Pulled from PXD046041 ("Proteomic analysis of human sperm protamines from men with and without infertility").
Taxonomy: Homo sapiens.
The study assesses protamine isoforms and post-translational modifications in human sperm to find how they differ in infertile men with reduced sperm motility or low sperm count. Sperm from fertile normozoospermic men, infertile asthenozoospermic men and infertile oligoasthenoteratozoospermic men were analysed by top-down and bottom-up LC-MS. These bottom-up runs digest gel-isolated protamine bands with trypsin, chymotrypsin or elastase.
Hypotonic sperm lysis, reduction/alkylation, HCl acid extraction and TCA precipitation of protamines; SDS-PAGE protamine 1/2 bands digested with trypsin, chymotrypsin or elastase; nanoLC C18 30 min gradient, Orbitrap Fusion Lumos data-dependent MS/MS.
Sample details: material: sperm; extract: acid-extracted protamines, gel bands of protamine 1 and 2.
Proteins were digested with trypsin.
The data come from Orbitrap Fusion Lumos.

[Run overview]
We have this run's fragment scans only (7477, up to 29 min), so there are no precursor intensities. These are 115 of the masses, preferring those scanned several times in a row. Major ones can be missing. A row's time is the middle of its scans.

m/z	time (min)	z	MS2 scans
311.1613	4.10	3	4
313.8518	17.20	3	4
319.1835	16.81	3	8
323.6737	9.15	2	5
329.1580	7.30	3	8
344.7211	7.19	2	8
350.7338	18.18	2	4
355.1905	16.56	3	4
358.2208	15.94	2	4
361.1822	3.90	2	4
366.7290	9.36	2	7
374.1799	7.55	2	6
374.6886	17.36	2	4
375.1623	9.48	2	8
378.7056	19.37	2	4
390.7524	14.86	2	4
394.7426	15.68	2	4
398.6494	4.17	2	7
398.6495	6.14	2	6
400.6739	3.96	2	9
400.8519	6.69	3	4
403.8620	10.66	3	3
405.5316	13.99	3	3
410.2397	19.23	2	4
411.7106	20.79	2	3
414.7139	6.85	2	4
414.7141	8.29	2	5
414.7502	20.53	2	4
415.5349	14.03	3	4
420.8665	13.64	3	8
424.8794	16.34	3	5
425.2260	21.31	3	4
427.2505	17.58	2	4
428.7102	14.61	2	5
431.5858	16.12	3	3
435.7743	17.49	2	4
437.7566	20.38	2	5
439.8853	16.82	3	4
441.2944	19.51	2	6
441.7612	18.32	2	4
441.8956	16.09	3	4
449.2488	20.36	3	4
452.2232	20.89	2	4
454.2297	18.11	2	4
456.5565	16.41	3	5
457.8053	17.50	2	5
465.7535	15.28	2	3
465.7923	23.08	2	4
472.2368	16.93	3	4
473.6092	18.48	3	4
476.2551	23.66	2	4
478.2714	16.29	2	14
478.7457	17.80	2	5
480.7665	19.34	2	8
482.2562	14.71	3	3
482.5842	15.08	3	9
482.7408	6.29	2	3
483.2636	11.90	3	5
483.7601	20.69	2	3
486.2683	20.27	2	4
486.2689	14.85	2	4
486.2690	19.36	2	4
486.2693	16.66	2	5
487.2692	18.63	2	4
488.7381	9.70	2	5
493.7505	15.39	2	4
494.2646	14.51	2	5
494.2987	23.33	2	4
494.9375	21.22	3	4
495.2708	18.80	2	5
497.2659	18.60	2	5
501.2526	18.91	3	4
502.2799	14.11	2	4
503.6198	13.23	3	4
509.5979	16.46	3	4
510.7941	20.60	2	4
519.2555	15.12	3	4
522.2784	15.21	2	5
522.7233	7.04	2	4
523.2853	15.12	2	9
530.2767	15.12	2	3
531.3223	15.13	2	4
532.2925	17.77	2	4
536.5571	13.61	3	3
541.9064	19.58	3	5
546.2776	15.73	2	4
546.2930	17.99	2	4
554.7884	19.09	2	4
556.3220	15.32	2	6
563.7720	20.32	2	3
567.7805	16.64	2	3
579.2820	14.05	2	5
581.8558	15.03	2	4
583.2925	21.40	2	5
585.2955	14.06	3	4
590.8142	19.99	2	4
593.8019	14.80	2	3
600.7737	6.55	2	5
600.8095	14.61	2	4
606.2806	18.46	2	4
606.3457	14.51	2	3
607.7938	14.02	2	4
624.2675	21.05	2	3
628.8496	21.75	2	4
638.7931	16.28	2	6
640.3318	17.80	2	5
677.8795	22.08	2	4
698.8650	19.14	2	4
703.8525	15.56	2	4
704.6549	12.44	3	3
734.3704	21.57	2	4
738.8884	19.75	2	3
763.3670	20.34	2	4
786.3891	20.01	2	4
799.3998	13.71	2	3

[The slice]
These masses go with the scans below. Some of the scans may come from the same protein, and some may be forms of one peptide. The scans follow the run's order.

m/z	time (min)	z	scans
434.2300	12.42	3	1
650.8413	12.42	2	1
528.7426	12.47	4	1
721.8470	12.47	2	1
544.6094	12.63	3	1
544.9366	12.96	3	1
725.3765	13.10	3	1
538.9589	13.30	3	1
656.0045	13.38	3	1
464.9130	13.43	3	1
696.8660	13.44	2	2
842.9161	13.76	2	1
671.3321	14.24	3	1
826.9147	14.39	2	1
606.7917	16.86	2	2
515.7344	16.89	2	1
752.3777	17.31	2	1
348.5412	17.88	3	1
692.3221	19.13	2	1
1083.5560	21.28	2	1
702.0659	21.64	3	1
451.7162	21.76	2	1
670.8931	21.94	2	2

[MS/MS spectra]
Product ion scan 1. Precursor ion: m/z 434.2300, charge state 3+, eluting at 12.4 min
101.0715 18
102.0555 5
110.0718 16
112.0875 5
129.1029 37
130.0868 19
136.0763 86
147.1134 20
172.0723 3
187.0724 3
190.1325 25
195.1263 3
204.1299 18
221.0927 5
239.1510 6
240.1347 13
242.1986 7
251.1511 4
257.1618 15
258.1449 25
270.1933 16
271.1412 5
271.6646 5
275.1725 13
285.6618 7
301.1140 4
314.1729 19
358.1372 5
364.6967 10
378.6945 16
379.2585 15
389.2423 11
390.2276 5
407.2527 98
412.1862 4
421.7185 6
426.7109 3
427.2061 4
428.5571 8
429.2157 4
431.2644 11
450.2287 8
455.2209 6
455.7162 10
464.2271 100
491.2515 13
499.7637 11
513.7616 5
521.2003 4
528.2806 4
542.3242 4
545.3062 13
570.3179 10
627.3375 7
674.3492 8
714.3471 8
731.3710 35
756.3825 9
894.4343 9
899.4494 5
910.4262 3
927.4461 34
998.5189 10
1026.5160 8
ID: RLHYGENGVQK
How sure: near certain
Source protein: Semenogelin-1 (SEMG1, P04279)
Matched peaks:
- 464.2271: b8++
- 407.2527: b3
- 136.0763: imm(Y)
- 129.1029: y1-H2O
- 731.3710: y7
- 927.4461: b8
- 258.1449: y2-NH3
- 147.1134: y1
- 130.0868: y1-NH3
- 314.1729: b5++
- 204.1299: b3++
- 101.0715: imm(Q)
- 378.6945: b6++
- 110.0718: imm(H)
- 270.1933: b2
- 257.1618: y2-H2O
- 379.2585: a3
- 545.3062: y5
- 275.1725: y2
- 431.2644: y4
- 389.2423: b3-H2O
- 998.5189: a9
- 570.3179: b4
- 455.7162: b8-NH3++
- 894.4343: y8
- 756.3825: b6
- 714.3471: y7-NH3
- 1026.5160: b9
- 674.3492: y6
- 428.5571: prec-NH3+++
- 627.3375: b5
- 285.6618: b4++
- 242.1986: a2
- 455.2209: b8-H2O++
- 899.4494: a8
- 513.7616: b9++
- 221.0927: internal-YG
- 271.1412: internal-NGV
- 358.1372: internal-GENG
- 390.2276: b3-NH3
- 102.0555: imm(E)
- 112.0875: imm(R-NH3)
- 528.2806: y5-NH3
- 542.3242: a4
- 301.1140: internal-GEN
- 251.1511: internal-LH
- 427.2061: b7-NH3++
- 172.0723: internal-NG
- 195.1263: b3-H2O++
- 910.4262: b8-NH3
- 187.0724: internal-GE
- 426.7109: b7-H2O++

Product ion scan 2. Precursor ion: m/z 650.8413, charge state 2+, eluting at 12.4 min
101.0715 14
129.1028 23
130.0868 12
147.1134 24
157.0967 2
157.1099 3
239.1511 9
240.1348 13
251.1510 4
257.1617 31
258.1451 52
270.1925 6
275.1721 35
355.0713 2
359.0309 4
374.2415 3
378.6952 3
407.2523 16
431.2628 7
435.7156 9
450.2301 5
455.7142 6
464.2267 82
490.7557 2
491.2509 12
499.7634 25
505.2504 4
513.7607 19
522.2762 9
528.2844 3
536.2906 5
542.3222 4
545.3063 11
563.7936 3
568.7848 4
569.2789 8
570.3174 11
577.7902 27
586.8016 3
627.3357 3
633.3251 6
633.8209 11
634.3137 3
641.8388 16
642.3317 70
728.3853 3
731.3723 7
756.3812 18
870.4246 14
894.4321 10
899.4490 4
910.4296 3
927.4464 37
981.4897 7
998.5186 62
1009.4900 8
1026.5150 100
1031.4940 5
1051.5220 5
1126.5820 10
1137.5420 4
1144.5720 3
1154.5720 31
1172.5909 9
Same neutral mass as scan 1, at another charge and at about the same time. Shared peaks include scan 1's b9, b9++, y1, y2, y4, y5, y7 and y8.
ID: RLHYGENGVQK
How sure: near certain
Source protein: Semenogelin-1 (SEMG1, P04279)
Matched peaks:
- 1026.5150: b9
- 464.2267: b8++
- 642.3317: prec-NH3++
- 998.5186: a9
- 258.1451: y2-NH3
- 927.4464: b8
- 275.1721: y2
- 257.1617: y2-H2O
- 1154.5720: b10
- 577.7902: b10++
- 147.1134: y1
- 129.1028: y1-H2O
- 513.7607: b9++
- 756.3812: b6
- 407.2523: b3
- 641.8388: prec-H2O++
- 870.4246: b7
- 101.0715: imm(Q)
- 130.0868: y1-NH3
- 570.3174: b4
- 545.3063: y5
- 1126.5820: a10
- 894.4321: y8
- 435.7156: b7++
- 1009.4900: b9-NH3
- 569.2789: b10-NH3++
- 731.3723: y7
- 431.2628: y4
- 270.1925: b2
- 455.7142: b8-NH3++
- 1031.4940: y9
- 542.3222: a4
- 251.1510: internal-LH
- 568.7848: b10-H2O++
- 899.4490: a8
- 505.2504: b9-NH3++
- 1137.5420: b10-NH3
- 1144.5720: y10
- 627.3357: b5
- 374.2415: y3
- 728.3853: a6
- 528.2844: y5-NH3
- 378.6952: b6++
- 157.0967: internal-GV

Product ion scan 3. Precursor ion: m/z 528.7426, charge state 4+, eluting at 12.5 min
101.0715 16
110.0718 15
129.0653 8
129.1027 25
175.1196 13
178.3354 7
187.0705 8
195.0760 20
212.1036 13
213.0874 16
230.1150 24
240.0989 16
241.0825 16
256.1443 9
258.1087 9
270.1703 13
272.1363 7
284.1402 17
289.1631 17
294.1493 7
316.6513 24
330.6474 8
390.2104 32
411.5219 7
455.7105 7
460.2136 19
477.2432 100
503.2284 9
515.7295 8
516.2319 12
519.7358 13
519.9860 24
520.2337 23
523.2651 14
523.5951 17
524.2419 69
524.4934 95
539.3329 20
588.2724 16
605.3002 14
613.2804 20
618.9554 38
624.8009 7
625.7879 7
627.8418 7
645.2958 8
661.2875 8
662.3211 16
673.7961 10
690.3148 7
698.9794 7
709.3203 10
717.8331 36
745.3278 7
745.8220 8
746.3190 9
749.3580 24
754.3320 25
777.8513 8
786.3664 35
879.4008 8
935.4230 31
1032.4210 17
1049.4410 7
ID: QEPWHGENAKGESGQSTNR
How sure: near certain
Source protein: Semenogelin-1 (SEMG1, P04279)
Matched peaks:
- 477.2432: y4
- 524.4934: prec-NH3++++
- 524.2419: prec-H2O++++
- 618.9554: y17+++
- 717.8331: y14++
- 786.3664: y15++
- 390.2104: y3
- 935.4230: y9
- 754.3320: b14++
- 230.1150: a2
- 749.3580: y7
- 460.2136: y4-NH3
- 284.1402: internal-PW
- 1032.4210: b9-NH3
- 289.1631: y2
- 101.0715: a1
- 662.3211: y6
- 241.0825: b2-NH3
- 240.0989: b2-H2O
- 588.2724: y5-NH3
- 110.0718: imm(H)
- 605.3002: y5
- 175.1196: y1
- 709.3203: y14-NH3++
- 673.7961: b12-NH3++
- 258.1087: b2
- 256.1443: internal-PW-CO
- 503.2284: b14+++
- 746.3190: b14-NH3++ isotope
- 330.6474: b5-H2O++
- 187.0705: internal-GE
- 879.4008: y16++
- 777.8513: y15-NH3++
- 645.2958: y6-NH3
- 745.8220: b14-NH3++
- 294.1493: y5-H2O++
- 1049.4410: b9
- 624.8009: y12++
- 272.1363: y2-NH3
- 745.3278: b14-H2O++

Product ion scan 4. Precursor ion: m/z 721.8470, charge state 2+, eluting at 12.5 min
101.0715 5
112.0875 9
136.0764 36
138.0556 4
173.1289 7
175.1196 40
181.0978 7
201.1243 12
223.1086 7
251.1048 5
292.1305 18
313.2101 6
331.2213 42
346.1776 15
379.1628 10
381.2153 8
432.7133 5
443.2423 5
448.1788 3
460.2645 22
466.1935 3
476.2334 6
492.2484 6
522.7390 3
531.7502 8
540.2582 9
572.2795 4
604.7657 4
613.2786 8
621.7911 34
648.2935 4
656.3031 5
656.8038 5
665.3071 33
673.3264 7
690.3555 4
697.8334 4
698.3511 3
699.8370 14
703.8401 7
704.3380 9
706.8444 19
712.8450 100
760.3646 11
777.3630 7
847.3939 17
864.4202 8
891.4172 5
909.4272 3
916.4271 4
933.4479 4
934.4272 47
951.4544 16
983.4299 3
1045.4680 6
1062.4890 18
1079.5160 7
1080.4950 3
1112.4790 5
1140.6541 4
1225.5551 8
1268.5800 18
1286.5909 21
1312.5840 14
ID: ISYQSSSTEERR
How sure: near certain
Source protein: Semenogelin-1 (SEMG1, P04279) (or a close relative)
Matched peaks:
- 712.8450: prec-H2O++
- 934.4272: y8-NH3
- 331.2213: y2
- 175.1196: y1
- 136.0764: imm(Y)
- 621.7911: y10++
- 665.3071: y11++
- 460.2645: y3
- 292.1305: internal-YQ
- 1268.5800: b11
- 1062.4890: y9-NH3
- 847.3939: y7-NH3
- 951.4544: y8
- 346.1776: b3-H2O
- 1312.5840: y11-NH3
- 201.1243: b2
- 760.3646: y6-NH3
- 379.1628: internal-SYQ
- 540.2582: y9++
- 112.0875: imm(R-NH3)
- 864.4202: y7
- 1225.5551: y10-NH3
- 613.2786: y10-NH3++
- 531.7502: y9-NH3++
- 173.1289: a2
- 673.3264: y5-NH3
- 223.1086: internal-SY-CO
- 1079.5160: y9
- 476.2334: y8++
- 492.2484: b4
- 313.2101: y2-H2O
- 656.8038: y11-H2O++ isotope
- 101.0715: imm(Q)
- 1112.4790: b10
- 432.7133: y7++
- 656.3031: y11-H2O++
- 251.1048: internal-SY
- 443.2423: y3-NH3
- 933.4479: y8-H2O
- 572.2795: y4-NH3
- 690.3555: y5
- 983.4299: b9
- 466.1935: internal-SYQS

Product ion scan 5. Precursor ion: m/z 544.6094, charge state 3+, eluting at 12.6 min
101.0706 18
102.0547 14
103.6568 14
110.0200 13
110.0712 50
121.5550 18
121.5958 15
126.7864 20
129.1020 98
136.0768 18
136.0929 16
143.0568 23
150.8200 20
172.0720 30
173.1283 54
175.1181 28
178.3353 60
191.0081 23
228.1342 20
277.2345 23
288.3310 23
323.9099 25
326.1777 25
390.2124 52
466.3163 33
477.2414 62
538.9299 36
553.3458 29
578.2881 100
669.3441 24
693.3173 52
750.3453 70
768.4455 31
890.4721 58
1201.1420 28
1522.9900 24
ID: RPVLSGTGNGDTSQSR
How sure: near certain
Source protein: Probable ATP-dependent RNA helicase DDX4 (DDX4, Q9NQI0)
Matched peaks:
- 578.2881: y5
- 750.3453: y7
- 477.2414: y4
- 390.2124: y3
- 693.3173: y6
- 538.9299: prec-NH3+++
- 466.3163: b4
- 768.4455: b8
- 553.3458: b5
- 175.1181: y1
- 101.0706: imm(Q)

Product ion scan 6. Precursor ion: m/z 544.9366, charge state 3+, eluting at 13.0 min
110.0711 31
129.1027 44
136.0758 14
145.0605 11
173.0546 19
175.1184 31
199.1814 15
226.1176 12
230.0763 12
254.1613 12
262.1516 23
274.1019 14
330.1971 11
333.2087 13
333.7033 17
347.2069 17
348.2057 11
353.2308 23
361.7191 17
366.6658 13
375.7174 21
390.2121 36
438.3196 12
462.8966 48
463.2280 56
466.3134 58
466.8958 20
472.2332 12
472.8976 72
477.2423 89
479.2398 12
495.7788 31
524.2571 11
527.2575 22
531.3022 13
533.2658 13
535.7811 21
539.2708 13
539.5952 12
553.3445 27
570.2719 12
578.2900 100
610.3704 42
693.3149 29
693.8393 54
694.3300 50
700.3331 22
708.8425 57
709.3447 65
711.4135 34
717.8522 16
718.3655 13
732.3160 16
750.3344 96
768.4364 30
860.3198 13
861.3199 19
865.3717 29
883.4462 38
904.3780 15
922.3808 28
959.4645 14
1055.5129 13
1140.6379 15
Relative to scan 5, this peptide measures about 0.98 Da heavier. Recurring here: scan 5's b5, b8, y1, y3, y4, y5, y6 and y7.
ID: RPVLSGTGN[+0.9840]GDTSQSR
How sure: near certain
Source protein: Probable ATP-dependent RNA helicase DDX4 (DDX4, Q9NQI0)
Matched peaks:
- 578.2900: y5
- 750.3344: y7
- 477.2423: y4
- 466.3134: b4
- 610.3704: b6
- 390.2121: y3
- 711.4135: b7
- 175.1184: y1
- 768.4364: b8
- 693.3149: y6
- 865.3717: y8
- 922.3808: y9
- 553.3445: b5
- 262.1516: y2
- 353.2308: b3
- 375.7174: b8-H2O++
- 173.0546: internal-GN[+0.9840]
- 347.2069: b7-H2O++
- 732.3160: y7-H2O
- 904.3780: y9-H2O
- 274.1019: internal-TGN[+0.9840]
- 1055.5129: b11
- 366.6658: y7-H2O++
- 438.3196: a4
- 254.1613: b2
- 570.2719: b12-NH3++
- 230.0763: internal-GN[+0.9840]G
- 145.0605: internal-SG

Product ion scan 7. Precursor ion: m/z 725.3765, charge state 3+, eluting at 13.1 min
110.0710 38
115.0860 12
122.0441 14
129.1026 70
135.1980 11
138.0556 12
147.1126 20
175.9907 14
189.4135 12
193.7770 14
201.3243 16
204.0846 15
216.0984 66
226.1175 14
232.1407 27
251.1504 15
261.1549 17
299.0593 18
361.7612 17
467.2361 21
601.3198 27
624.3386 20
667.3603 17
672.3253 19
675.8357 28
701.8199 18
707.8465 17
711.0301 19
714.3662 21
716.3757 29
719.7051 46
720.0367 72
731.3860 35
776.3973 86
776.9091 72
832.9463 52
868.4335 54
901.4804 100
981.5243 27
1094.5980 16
ID: SQ[+0.9840]RHLGGSQQLLHNKQEGR
How sure: likely
Other candidates: SQRHLGGSQ[+0.9840]QLLHNKQEGR, long shot
Source protein: Semenogelin-1 (SEMG1, P04279)
Matched peaks, taking the likeliest candidate:
- 901.4804: y16++
- 776.3973: y14++
- 720.0367: prec-NH3+++ isotope
- 216.0984: internal-SQ
- 868.4335: y7
- 832.9463: y15++
- 719.7051: prec-NH3+++
- 110.0710: imm(H)
- 731.3860: y6
- 981.5243: y8
- 601.3198: y16+++
- 232.1407: y2
- 714.3662: y6-NH3
- 667.3603: y11-NH3++
- 1094.5980: y9
- 251.1504: internal-HL

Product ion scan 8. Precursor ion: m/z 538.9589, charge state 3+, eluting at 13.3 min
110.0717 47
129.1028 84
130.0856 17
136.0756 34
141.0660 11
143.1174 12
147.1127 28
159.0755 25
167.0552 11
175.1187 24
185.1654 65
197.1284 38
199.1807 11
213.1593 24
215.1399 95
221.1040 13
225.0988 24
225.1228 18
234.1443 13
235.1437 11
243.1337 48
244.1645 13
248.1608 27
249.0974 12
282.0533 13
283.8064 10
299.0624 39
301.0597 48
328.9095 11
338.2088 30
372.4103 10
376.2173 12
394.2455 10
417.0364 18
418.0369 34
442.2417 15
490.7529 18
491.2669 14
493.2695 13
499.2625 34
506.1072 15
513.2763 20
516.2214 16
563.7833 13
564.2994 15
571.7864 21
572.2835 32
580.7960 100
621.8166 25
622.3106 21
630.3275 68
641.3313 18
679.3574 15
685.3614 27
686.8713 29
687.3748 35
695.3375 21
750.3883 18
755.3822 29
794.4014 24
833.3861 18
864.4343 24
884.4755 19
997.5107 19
ID: ELLVYNKNQHQTK
How sure: near certain
Source protein: Semenogelin-1 (SEMG1, P04279) (or a close relative)
Matched peaks:
- 580.7960: y9++
- 215.1399: a2
- 129.1028: y1-H2O
- 630.3275: y10++
- 185.1654: internal-LV-CO
- 243.1337: b2
- 110.0717: imm(H)
- 687.3748: y11++ isotope
- 136.0756: imm(Y)
- 499.2625: y8++
- 572.2835: y9-NH3++
- 338.2088: b3-H2O
- 755.3822: y6
- 686.8713: y11++
- 147.1127: y1
- 248.1608: y2
- 621.8166: y10-NH3++
- 213.1593: internal-LV
- 571.7864: y9-H2O++
- 513.2763: y4
- 997.5107: y8
- 641.3313: y5
- 490.7529: y8-NH3++
- 225.1228: b2-H2O
- 130.0856: y1-NH3
- 442.2417: y7++
- 376.2173: y3

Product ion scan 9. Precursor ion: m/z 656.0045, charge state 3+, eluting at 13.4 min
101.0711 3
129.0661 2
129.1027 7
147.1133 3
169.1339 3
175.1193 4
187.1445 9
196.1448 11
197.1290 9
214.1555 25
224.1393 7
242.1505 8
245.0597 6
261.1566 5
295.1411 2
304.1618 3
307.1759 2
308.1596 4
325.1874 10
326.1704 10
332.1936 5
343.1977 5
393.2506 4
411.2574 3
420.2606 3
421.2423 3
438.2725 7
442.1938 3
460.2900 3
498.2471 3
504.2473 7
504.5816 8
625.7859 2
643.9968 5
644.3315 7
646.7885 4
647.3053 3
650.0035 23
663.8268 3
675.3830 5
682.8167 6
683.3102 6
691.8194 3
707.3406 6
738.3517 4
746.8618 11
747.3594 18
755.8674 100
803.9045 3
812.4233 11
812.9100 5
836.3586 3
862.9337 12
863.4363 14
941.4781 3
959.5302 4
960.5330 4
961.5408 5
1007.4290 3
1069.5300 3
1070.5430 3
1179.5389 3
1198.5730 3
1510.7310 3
ID: QITIPSQEQEHSQKANK
How sure: near certain
Source protein: Semenogelin-1 (SEMG1, P04279)
Matched peaks:
- 755.8674: y13++
- 214.1555: a2
- 650.0035: prec-H2O+++
- 747.3594: y13-NH3++
- 863.4363: y15++ isotope
- 862.9337: y15++
- 746.8618: y13-H2O++
- 325.1874: b3-H2O
- 326.1704: b3-NH3
- 242.1505: b2
- 224.1393: b2-H2O
- 129.1027: y1-H2O
- 438.2725: b4-H2O
- 707.3406: y12++
- 332.1936: y3
- 261.1566: y2
- 343.1977: b3
- 675.3830: y6
- 147.1133: y1
- 1510.7310: y13
- 101.0711: a1
- 460.2900: y4
- 663.8268: y11++
- 1069.5300: y9
- 941.4781: y8
- 1198.5730: y10
- 442.1938: internal-PSQE
- 803.9045: y14-NH3++

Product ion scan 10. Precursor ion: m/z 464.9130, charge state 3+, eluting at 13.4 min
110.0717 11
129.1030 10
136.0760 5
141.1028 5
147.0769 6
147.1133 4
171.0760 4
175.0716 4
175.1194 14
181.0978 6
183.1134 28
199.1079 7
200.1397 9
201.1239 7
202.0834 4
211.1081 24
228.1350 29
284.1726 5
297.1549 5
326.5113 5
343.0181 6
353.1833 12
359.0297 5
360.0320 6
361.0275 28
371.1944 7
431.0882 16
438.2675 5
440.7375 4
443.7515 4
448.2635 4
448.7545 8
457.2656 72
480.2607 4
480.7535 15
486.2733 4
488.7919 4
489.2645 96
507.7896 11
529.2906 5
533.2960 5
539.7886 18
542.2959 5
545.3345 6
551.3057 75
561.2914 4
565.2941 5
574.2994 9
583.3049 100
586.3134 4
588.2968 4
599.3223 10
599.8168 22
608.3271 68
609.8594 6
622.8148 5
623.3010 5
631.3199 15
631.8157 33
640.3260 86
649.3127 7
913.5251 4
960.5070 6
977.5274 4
ID: LNSTPTITSM[+15.9949]RR
How sure: near certain
Source protein: Cilia- and flagella-associated protein 276 (CFAP276, Q5T5A4)
Matched peaks:
- 583.3049: y10++
- 489.2645: y8++
- 640.3260: y11++
- 551.3057: y10-CH4SO++
- 457.2656: y8-CH4SO++
- 608.3271: y11-CH4SO++
- 631.8157: y11-NH3++
- 228.1350: b2
- 211.1081: b2-NH3
- 539.7886: y9++
- 631.3199: y11-H2O++
- 480.7535: y8-NH3++
- 175.1194: y1
- 507.7896: y9-CH4SO++
- 200.1397: a2
- 574.2994: y10-H2O++
- 199.1079: internal-TP
- 649.3127: y5-NH3
- 181.0978: internal-TP-H2O
- 565.2941: y4
- 297.1549: b3-H2O
- 440.7375: y7++
- 202.0834: internal-NS
- 977.5274: y8
- 480.2607: y8-H2O++
- 913.5251: y8-CH4SO

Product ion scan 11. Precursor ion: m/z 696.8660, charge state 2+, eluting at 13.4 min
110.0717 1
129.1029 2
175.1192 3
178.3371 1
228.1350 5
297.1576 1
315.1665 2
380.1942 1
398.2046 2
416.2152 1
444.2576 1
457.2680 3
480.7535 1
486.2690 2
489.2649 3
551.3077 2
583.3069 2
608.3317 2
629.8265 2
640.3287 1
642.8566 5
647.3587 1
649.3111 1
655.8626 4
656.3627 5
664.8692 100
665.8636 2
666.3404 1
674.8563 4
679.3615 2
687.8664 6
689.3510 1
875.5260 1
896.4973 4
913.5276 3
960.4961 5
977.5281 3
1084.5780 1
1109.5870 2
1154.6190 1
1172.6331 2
The same neutral mass as scan 10, in a different charge state and at about the same time. Shared peaks include scan 10's b2, y1, y8, y8++, y10++ and y11++.
ID: LNSTPTITSM[+15.9949]RR
How sure: near certain
Source protein: Cilia- and flagella-associated protein 276 (CFAP276, Q5T5A4)
Matched peaks:
- 664.8692: prec-CH4SO++
- 687.8664: prec-H2O++
- 228.1350: b2
- 960.4961: y8-NH3
- 977.5281: y8
- 175.1192: y1
- 913.5276: y8-CH4SO
- 489.2649: y8++
- 457.2680: y8-CH4SO++
- 398.2046: b4-H2O
- 608.3317: y11-CH4SO++
- 551.3077: y10-CH4SO++
- 315.1665: b3
- 583.3069: y10++
- 297.1576: b3-H2O
- 1154.6190: b11-CH4SO
- 480.7535: y8-NH3++
- 640.3287: y11++
- 666.3404: y5
- 649.3111: y5-NH3
- 416.2152: b4

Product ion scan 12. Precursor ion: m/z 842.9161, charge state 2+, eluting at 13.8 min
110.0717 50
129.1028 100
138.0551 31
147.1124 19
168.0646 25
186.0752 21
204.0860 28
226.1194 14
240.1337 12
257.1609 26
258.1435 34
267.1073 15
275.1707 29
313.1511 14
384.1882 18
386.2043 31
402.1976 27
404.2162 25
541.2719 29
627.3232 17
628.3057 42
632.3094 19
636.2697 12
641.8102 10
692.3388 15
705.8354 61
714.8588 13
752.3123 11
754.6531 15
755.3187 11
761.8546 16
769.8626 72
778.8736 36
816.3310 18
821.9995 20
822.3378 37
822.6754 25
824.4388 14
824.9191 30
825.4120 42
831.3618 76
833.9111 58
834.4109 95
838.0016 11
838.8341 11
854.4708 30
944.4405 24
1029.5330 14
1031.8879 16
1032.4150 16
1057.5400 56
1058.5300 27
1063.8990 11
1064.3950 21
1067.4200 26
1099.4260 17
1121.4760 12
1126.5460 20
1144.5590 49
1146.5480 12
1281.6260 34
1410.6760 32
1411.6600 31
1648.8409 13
ID: STNREQDLLSHEQK
How sure: near certain
Source protein: Semenogelin-1 (SEMG1, P04279)
Matched peaks:
- 129.1028: y1-H2O
- 834.4109: prec-NH3++
- 831.3618: b7
- 769.8626: b13++
- 705.8354: b12++
- 833.9111: prec-H2O++
- 1057.5400: b9
- 110.0717: imm(H)
- 1144.5590: b10
- 628.3057: y5
- 258.1435: y2-NH3
- 1281.6260: b11
- 1410.6760: b12
- 386.2043: y3-H2O
- 854.4708: y7
- 541.2719: y4
- 275.1707: y2
- 257.1609: y2-H2O
- 404.2162: y3
- 944.4405: b8
- 1126.5460: b10-H2O
- 632.3094: b11-H2O++
- 147.1124: y1
- 267.1073: internal-HE
- 1029.5330: a9

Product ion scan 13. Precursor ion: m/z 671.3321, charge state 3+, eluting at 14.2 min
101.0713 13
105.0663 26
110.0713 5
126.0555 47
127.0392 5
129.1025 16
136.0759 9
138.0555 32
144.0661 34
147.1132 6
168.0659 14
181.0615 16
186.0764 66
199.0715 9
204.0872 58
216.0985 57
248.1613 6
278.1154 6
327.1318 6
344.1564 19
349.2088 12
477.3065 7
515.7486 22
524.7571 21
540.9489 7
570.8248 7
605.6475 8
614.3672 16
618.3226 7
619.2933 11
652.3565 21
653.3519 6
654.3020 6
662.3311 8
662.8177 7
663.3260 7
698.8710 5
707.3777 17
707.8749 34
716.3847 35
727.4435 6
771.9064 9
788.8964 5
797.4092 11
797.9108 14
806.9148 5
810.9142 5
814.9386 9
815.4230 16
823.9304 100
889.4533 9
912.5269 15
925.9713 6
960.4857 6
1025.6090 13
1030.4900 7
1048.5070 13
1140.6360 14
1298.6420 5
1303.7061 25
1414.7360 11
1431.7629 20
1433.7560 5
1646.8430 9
ID: SQQYDLNALHKTTK with O-linked sugar of composition HexNAc1Hex1 (+365.132 Da) (unlocalised)
How sure: very likely
Source protein: Semenogelin-1 (SEMG1, P04279)
Matched peaks:
- 823.9304: Y0++
- 186.0764: oxonium HexNAc-H2O
- 204.0872: oxonium HexNAc
- 216.0985: b2
- 716.3847: y12++
- 144.0661: oxonium HexNAc fragment
- 707.8749: y12-NH3++
- 138.0555: oxonium HexNAc fragment
- 1303.7061: y11
- 652.3565: y11++
- 1431.7629: y12
- 344.1564: b3
- 707.3777: y12-H2O++
- 614.3672: y5
- 129.1025: y1-H2O
- 912.5269: y8
- 1140.6360: y10
- 168.0659: oxonium HexNAc-2H2O
- 101.0713: imm(Q)
- 1025.6090: y9
- 349.2088: y3
- 1414.7360: y12-NH3
- 771.9064: y13-NH3++
- 1646.8430: Y0
- 199.0715: b2-NH3
- 136.0759: imm(Y)
- 477.3065: y4
- 570.8248: y10++
- 327.1318: b3-NH3
- 248.1613: y2
- 727.4435: y6
- 147.1132: y1
- 110.0713: imm(H)
- 1298.6420: b11

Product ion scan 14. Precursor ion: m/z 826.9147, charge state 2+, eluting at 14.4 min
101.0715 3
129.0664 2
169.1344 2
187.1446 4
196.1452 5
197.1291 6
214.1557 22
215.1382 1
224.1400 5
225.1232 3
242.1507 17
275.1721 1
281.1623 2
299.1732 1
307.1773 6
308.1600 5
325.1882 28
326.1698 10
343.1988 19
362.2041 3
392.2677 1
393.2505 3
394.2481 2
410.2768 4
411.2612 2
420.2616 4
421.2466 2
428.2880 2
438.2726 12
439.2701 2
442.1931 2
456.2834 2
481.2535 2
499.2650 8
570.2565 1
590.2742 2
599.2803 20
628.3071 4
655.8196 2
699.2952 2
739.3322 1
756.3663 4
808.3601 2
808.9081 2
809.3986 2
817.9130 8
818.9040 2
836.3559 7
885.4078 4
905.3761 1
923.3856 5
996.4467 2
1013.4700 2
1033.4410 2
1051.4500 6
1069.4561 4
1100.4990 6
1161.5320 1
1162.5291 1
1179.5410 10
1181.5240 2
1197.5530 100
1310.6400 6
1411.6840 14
Compared with scan 9, the neutral mass is about 313.18 Da lighter. Recurring here: that scan's b2 and b3. Moved by the same mass: scan 9's y6 to 362.2041 (y3 here), y8 to 628.3071 (y5 here), y9 to 756.3663 (y6 here), y10 to 885.4078 (y7 here), y13 to 1197.5530 (y10 here).
ID: QITIPSQEQEHSQK
How sure: near certain
Source protein: Semenogelin-1 (SEMG1, P04279)
Matched peaks:
- 1197.5530: y10
- 325.1882: b3-H2O
- 214.1557: a2
- 599.2803: y10++
- 343.1988: b3
- 242.1507: b2
- 1411.6840: y12
- 438.2726: b4-H2O
- 1179.5410: y10-H2O
- 326.1698: b3-NH3
- 817.9130: prec-H2O++
- 499.2650: y4
- 197.1291: internal-IT-H2O
- 1310.6400: y11
- 1100.4990: y9
- 224.1400: b2-H2O
- 885.4078: y7
- 756.3663: y6
- 187.1446: internal-IT-CO
- 628.3071: y5
- 362.2041: y3
- 101.0715: a1
- 225.1232: b2-NH3
- 590.2742: y10-H2O++
- 699.2952: internal-PSQEQE
- 1013.4700: y8
- 996.4467: y8-NH3
- 481.2535: y4-H2O
- 456.2834: b4
- 428.2880: a4
- 655.8196: y11++
- 442.1931: internal-PSQE
- 215.1382: internal-IT
- 570.2565: internal-PSQEQ
- 739.3322: y6-NH3
- 275.1721: y2

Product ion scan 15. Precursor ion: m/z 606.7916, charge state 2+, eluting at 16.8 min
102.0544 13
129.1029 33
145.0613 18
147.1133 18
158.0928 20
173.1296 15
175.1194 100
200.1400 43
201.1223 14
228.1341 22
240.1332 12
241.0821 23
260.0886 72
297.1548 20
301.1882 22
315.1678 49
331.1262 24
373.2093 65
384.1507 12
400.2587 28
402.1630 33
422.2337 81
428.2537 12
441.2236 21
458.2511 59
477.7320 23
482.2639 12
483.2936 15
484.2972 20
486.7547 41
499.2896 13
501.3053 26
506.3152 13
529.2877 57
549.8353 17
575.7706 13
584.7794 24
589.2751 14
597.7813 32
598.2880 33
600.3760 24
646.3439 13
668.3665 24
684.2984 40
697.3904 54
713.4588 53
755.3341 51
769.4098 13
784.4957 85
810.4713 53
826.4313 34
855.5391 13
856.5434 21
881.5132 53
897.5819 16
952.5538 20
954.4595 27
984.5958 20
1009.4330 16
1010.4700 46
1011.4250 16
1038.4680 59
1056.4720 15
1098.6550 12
ID: [-17.0265]-QEEGTRAPWR
How sure: near certain
Source protein: Testis-specific H1 histone (H1-7, Q75WM6)
Matched peaks:
- 175.1194: y1
- 422.2337: y7++
- 1038.4680: b9
- 458.2511: y3
- 529.2877: y4
- 755.3341: b7
- 1010.4700: a9
- 486.7547: y8++
- 684.2984: b6
- 826.4313: y7-NH3
- 598.2880: prec-H2O++ isotope
- 597.7813: prec-H2O++
- 668.3665: y5-NH3
- 241.0821: b2
- 441.2236: y3-NH3
- 158.0928: y1-NH3
- 769.4098: y6-NH3
- 102.0544: imm(E)
Further peaks fit a co-eluting peptide: LSNLALVKPEK [z=2] - y1 147.1133, b2 201.1223, b3 315.1678, y3 373.2093, b4 428.2537, b5 499.2896, y4 501.3053, y5 600.3760, y6 713.4588, y7 784.4957, y8 897.5819, y10 1098.6550

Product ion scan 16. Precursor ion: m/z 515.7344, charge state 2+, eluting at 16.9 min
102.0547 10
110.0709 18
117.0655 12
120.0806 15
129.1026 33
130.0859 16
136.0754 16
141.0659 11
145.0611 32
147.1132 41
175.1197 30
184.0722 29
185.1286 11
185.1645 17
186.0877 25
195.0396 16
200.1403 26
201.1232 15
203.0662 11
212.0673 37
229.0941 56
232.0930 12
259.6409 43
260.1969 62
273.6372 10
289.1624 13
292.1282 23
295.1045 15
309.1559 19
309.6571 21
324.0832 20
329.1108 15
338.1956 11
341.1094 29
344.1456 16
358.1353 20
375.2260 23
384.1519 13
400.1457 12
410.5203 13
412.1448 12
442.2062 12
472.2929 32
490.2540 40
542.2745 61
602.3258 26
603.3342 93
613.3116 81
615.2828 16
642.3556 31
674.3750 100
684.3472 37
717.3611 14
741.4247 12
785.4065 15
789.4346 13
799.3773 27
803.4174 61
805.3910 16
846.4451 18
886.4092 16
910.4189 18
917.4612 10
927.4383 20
ID: SGSDAAGYFR
How sure: near certain
Source protein: Testis-specific H1 histone (H1-7, Q75WM6)
Matched peaks:
- 613.3116: y5
- 542.2745: y4
- 684.3472: y6
- 145.0611: b2
- 175.1197: y1
- 799.3773: y7
- 292.1282: internal-AGY
- 136.0754: imm(Y)
- 886.4092: y8
- 120.0806: imm(F)
- 329.1108: b4-H2O
- 232.0930: b3
- 400.1457: b5-H2O
- 117.0655: a2

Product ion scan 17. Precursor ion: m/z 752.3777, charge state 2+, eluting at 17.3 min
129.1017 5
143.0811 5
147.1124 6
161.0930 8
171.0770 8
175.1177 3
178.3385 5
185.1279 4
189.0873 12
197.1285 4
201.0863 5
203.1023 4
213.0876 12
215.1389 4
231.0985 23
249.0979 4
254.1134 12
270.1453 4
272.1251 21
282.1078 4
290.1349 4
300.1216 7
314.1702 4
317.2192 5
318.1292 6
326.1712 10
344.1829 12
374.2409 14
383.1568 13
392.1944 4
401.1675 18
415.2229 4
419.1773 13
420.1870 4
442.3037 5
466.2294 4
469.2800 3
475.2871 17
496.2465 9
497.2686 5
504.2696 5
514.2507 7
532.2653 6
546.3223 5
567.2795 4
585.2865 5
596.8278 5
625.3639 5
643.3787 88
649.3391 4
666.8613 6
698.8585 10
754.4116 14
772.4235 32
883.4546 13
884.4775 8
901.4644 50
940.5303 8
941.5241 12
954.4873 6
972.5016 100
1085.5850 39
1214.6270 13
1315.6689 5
ID: TSTELAEEPATGGIK
How sure: near certain
Source protein: Golgi-associated RAB2 interactor protein 4 (GARIN4, Q8IYT1)
Matched peaks:
- 972.5016: y10
- 643.3787: y7
- 901.4644: y9
- 1085.5850: y11
- 772.4235: y8
- 231.0985: internal-TE
- 272.1251: b3-H2O
- 401.1675: b4-H2O
- 475.2871: y5
- 374.2409: y4
- 754.4116: y8-H2O
- 419.1773: b4
- 883.4546: y9-H2O
- 1214.6270: y12
- 344.1829: internal-TEL
- 213.0876: internal-TE-H2O
- 189.0873: b2
- 326.1712: internal-TEL-H2O
- 171.0770: b2-H2O
- 161.0930: a2
- 300.1216: internal-STE-H2O
- 514.2507: b5-H2O
- 318.1292: internal-STE
- 532.2653: b5
- 954.4873: y10-H2O
- 147.1124: y1
- 625.3639: y7-H2O
- 317.2192: y3
- 497.2686: internal-PATGGI
- 201.0863: internal-AE
- 546.3223: y6
- 585.2865: b6-H2O
- 129.1017: y1-H2O
- 1315.6689: y13
- 504.2696: a5
- 203.1023: internal-TE-CO
- 185.1279: internal-LA
- 270.1453: internal-PAT
- 649.3391: y13-H2O++
- 314.1702: internal-ELA
- 290.1349: b3

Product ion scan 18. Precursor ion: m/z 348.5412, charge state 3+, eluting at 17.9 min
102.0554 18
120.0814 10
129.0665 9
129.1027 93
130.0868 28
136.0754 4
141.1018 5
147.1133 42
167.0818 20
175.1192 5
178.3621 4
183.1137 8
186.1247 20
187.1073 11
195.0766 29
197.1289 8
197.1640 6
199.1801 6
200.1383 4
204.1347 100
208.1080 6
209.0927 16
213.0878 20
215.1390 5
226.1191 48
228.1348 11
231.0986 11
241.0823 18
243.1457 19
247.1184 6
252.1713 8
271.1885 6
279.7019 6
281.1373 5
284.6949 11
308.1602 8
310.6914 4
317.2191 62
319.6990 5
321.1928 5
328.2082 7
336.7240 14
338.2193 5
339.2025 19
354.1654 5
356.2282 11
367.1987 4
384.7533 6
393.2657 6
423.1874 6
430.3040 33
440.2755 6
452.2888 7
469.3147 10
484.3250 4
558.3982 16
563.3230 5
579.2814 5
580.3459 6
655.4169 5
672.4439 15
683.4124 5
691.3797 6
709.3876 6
ID: EELNKLLGK
How sure: near certain
Source protein: Histone H2A.J (H2AJ, Q9BTM1) (or a close relative)
Matched peaks:
- 204.1347: y2
- 129.1027: y1-H2O
- 317.2191: y3
- 147.1133: y1
- 430.3040: y4
- 130.0868: y1-NH3
- 186.1247: y2-H2O
- 243.1457: internal-NK
- 241.0823: b2-H2O
- 102.0554: a1
- 558.3982: y5
- 672.4439: y6
- 336.7240: y6++
- 356.2282: internal-LNK
- 228.1348: internal-LN
- 187.1073: y2-NH3
- 231.0986: a2
- 469.3147: internal-LNKL
- 328.2082: y6-NH3++
- 384.7533: y7-NH3++
- 393.2657: y7++
- 271.1885: y5-NH3++
- 709.3876: b6-H2O
- 279.7019: y5++
- 354.1654: b3-H2O
- 655.4169: y6-NH3
- 200.1383: internal-LN-CO

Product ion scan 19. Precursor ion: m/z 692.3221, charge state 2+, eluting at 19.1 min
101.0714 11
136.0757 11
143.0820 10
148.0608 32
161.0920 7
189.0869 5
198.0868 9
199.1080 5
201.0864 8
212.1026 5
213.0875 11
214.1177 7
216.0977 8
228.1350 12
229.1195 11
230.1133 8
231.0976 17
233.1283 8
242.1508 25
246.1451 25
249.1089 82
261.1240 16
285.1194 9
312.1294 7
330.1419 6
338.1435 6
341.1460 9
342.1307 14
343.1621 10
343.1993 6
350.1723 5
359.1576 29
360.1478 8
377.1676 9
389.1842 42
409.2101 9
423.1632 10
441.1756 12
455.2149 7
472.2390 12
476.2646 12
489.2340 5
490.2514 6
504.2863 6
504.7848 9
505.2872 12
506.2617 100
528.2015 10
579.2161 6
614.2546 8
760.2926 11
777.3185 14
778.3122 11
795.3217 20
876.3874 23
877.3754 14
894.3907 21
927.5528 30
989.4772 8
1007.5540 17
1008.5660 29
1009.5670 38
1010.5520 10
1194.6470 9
ID: QGGSQSSYVLQTE
How sure: near certain
Source protein: Semenogelin-1 (SEMG1, P04279) (or a close relative)
Matched peaks:
- 249.1089: y2
- 148.0608: y1
- 359.1576: y3-H2O
- 876.3874: b9-H2O
- 894.3907: b9
- 795.3217: b8
- 231.0976: y2-H2O
- 777.3185: b8-H2O
- 877.3754: b9-NH3
- 441.1756: b5-NH3
- 472.2390: y4-H2O
- 136.0757: imm(Y)
- 101.0714: a1
- 528.2015: b6-NH3
- 377.1676: y3
- 989.4772: b10-H2O
- 614.2546: b7-H2O
- 312.1294: b4-H2O
- 330.1419: b4
- 504.2863: internal-YVLQ
- 343.1993: internal-LQT
- 490.2514: y4
- 350.1723: internal-SYV

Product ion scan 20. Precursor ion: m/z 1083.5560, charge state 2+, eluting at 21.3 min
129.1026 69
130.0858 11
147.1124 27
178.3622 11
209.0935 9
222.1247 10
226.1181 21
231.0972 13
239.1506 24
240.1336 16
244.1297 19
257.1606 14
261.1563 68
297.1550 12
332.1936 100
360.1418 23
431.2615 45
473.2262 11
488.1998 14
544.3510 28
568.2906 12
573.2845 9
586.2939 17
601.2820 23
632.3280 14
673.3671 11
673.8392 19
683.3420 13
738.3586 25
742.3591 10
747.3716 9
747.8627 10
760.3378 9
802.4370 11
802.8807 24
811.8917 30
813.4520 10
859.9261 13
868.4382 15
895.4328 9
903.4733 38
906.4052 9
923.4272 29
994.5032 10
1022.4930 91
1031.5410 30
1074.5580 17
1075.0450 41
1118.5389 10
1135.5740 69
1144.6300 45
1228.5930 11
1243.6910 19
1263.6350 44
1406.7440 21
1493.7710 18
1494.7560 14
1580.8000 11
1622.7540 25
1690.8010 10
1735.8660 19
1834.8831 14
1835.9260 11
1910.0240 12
ID: KQGGSQSSYVLQTEELVANK
How sure: near certain
Source protein: Semenogelin-1 (SEMG1, P04279)
Matched peaks:
- 332.1936: y3
- 1022.4930: b10
- 1135.5740: b11
- 129.1026: y1-H2O
- 261.1563: y2
- 1144.6300: y10
- 431.2615: y4
- 1263.6350: b12
- 1075.0450: prec-NH3++
- 903.4733: y8
- 1031.5410: y9
- 811.8917: b15++
- 923.4272: b9
- 544.3510: y5
- 147.1124: y1
- 738.3586: b14-H2O++
- 1622.7540: b15
- 802.8807: b15-H2O++
- 239.1506: b2-H2O
- 360.1418: internal-TEE
- 1406.7440: y12
- 1243.6910: y11
- 673.8392: b13-H2O++
- 1735.8660: b16
- 244.1297: y2-NH3
- 1493.7710: y13
- 1074.5580: prec-H2O++
- 586.2939: b6
- 240.1336: b2-NH3
- 868.4382: b16++
- 257.1606: b2
- 632.3280: b12++
- 488.1998: internal-QTEE
- 1834.8831: b17
- 859.9261: b16-NH3++
- 231.0972: internal-TE
- 568.2906: b11++
- 297.1550: b3-NH3
- 802.4370: y7
- 130.0858: y1-NH3
- 473.2262: internal-TEEL
- 1835.9260: y17-NH3
- 1580.8000: y14
- 994.5032: a10
- 742.3591: b8-H2O
- 1118.5389: b11-NH3
- 895.4328: a9
- 747.3716: b14++
- 906.4052: b9-NH3

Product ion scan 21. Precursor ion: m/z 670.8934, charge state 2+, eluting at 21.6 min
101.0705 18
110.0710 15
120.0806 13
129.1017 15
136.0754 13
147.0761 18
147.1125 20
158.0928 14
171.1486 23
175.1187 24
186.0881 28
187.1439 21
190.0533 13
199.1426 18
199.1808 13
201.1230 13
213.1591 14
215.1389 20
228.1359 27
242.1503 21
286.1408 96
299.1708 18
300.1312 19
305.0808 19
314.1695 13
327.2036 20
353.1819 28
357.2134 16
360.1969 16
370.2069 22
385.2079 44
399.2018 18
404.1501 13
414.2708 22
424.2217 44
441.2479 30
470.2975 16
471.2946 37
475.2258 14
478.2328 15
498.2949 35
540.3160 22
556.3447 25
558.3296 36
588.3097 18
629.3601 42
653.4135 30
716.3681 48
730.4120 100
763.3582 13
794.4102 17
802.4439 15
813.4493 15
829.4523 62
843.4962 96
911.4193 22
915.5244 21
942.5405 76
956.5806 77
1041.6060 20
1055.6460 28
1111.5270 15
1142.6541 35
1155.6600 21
ID: ADVVLLTASGPAVK
How sure: near certain
Source protein: L-amino-acid oxidase (IL4I1, Q96RQ9)
Matched peaks:
- 730.4120: y8
- 843.4962: y9
- 286.1408: b3
- 956.5806: y10
- 385.2079: b4
- 629.3601: y7
- 471.2946: y5
- 558.3296: y6
- 498.2949: b5
- 1055.6460: y11
- 540.3160: y6-H2O
- 414.2708: y4
- 147.1125: y1
- 357.2134: a4
- 470.2975: a5
- 129.1017: y1-H2O
- 314.1695: internal-DVV

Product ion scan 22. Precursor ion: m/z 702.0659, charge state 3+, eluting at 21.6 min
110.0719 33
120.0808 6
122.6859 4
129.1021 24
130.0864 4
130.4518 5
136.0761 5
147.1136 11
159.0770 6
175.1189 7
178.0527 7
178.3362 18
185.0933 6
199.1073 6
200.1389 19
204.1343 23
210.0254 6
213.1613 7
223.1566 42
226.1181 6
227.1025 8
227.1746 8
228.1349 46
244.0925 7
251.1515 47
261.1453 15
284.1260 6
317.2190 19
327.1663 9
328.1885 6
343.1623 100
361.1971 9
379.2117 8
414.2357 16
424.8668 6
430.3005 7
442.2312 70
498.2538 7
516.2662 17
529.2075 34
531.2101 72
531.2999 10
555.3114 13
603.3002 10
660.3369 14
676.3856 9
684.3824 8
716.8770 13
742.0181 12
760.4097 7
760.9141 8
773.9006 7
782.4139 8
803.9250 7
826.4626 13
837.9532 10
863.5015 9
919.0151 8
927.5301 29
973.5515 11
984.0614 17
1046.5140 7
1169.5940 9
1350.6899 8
Relative to scan 18, the neutral mass is about 1060.57 Da heavier. The peaks in common include scan 18's y1, y2, y3 and y4.
ID: HLQLAIRNDEELNKLLGK
How sure: near certain
Source protein: Histone H2A.J (H2AJ, Q9BTM1) (or a close relative)
Matched peaks:
- 251.1515: b2
- 223.1566: a2
- 110.0719: imm(H)
- 927.5301: y16++
- 129.1021: y1-H2O
- 204.1343: y2
- 317.2190: y3
- 984.0614: y17++
- 660.3369: b11++
- 716.8770: b12++
- 147.1136: y1
- 837.9532: b14++
- 531.2999: b9++
- 361.1971: b3-H2O
- 863.5015: y15++
- 379.2117: b3
- 919.0151: y16-NH3++
- 430.3005: y4
- 773.9006: b13++
- 130.0864: y1-NH3

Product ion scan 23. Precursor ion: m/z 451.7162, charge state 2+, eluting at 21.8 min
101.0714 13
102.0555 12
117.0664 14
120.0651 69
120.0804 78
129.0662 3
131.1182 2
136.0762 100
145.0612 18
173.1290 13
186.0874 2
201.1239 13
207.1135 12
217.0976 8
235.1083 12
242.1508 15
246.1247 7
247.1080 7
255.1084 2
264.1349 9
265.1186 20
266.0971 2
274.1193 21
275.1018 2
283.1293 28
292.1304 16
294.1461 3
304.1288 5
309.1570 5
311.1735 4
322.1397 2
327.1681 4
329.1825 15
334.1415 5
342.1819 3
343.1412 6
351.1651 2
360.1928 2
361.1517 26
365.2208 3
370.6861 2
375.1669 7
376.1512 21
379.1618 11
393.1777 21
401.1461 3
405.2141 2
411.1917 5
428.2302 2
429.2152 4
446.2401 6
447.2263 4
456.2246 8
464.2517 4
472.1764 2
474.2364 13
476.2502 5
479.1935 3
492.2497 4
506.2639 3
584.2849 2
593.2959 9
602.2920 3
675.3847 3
ID: GSFSIQYT
How sure: near certain
Source protein: Semenogelin-1 (SEMG1, P04279)
Matched peaks:
- 136.0762: imm(Y)
- 120.0804: imm(F)
- 120.0651: y1
- 283.1293: y2
- 361.1517: b4-H2O
- 393.1777: y3-H2O
- 274.1193: b3-H2O
- 265.1186: y2-H2O
- 145.0612: b2
- 292.1304: b3
- 329.1825: internal-SIQ
- 242.1508: internal-IQ
- 117.0664: a2
- 474.2364: b5-H2O
- 101.0714: imm(Q)
- 201.1239: internal-SI
- 173.1290: internal-SI-CO
- 207.1135: internal-SF-CO
- 235.1083: internal-SF
- 102.0555: y1-H2O
- 379.1618: b4
- 593.2959: y5-H2O
- 264.1349: a3
- 217.0976: internal-SF-H2O
- 411.1917: y3
- 304.1288: internal-SFS-H2O
- 476.2502: internal-FSIQ
- 464.2517: a5
- 492.2497: b5
- 311.1735: internal-SIQ-H2O
- 602.2920: b6-H2O
- 506.2639: y4-H2O
- 405.2141: internal-IQY
- 351.1651: a4
- 322.1397: internal-SFS

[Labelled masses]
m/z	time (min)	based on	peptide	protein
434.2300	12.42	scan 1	RLHYGENGVQK	SEMG1
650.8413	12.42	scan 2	RLHYGENGVQK	SEMG1
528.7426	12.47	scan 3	QEPWHGENAKGESGQSTNR	SEMG1
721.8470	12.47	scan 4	ISYQSSSTEERR	SEMG1 (or a close relative)
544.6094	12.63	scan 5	RPVLSGTGNGDTSQSR	DDX4
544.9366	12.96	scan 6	RPVLSGTGN[+0.9840]GDTSQSR	DDX4
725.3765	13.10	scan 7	SQ[+0.9840]RHLGGSQQLLHNKQEGR (uncertain)	SEMG1
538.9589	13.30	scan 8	ELLVYNKNQHQTK	SEMG1 (or a close relative)
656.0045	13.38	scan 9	QITIPSQEQEHSQKANK	SEMG1
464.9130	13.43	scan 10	LNSTPTITSM[+15.9949]RR	CFAP276
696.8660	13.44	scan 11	LNSTPTITSM[+15.9949]RR	CFAP276
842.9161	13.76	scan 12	STNREQDLLSHEQK	SEMG1
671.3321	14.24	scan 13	SQQYDLNALHKTTK + O-linked sugar of composition HexNAc1Hex1 (+365.132 Da) (site open)	SEMG1
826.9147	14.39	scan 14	QITIPSQEQEHSQK	SEMG1
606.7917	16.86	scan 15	[-17.0265]-QEEGTRAPWR	H1-7
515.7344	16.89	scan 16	SGSDAAGYFR	H1-7
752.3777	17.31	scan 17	TSTELAEEPATGGIK	GARIN4
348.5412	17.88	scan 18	EELNKLLGK	H2AJ (or a close relative)
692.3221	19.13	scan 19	QGGSQSSYVLQTE	SEMG1 (or a close relative)
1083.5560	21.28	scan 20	KQGGSQSSYVLQTEELVANK	SEMG1
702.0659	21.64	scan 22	HLQLAIRNDEELNKLLGK	H2AJ (or a close relative)
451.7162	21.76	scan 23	GSFSIQYT	SEMG1
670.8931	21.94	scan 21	ADVVLLTASGPAVK	IL4I1

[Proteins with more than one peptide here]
- Scans 1, 2, 3, 4, 7, 8, 9, 12, 13, 14, 19, 20 and 23: 12 peptides of Semenogelin-1 (SEMG1, P04279). These scans cover residues 61-68, 82-114, 186-205, 259-271, 286-307, 329-345 and 395-423 of its 462 residues. 3 of the peptides could also come from a close relative.
- Scans 15 and 16: 2 peptides of Testis-specific H1 histone (H1-7, Q75WM6). These scans cover residues 112-121 and 137-146 of its 255 residues.
- Scans 18 and 22: 2 peptides of Histone H2A.J (H2AJ, Q9BTM1). These scans cover residues 83-100 of its 129 residues. Each could also come from a close relative.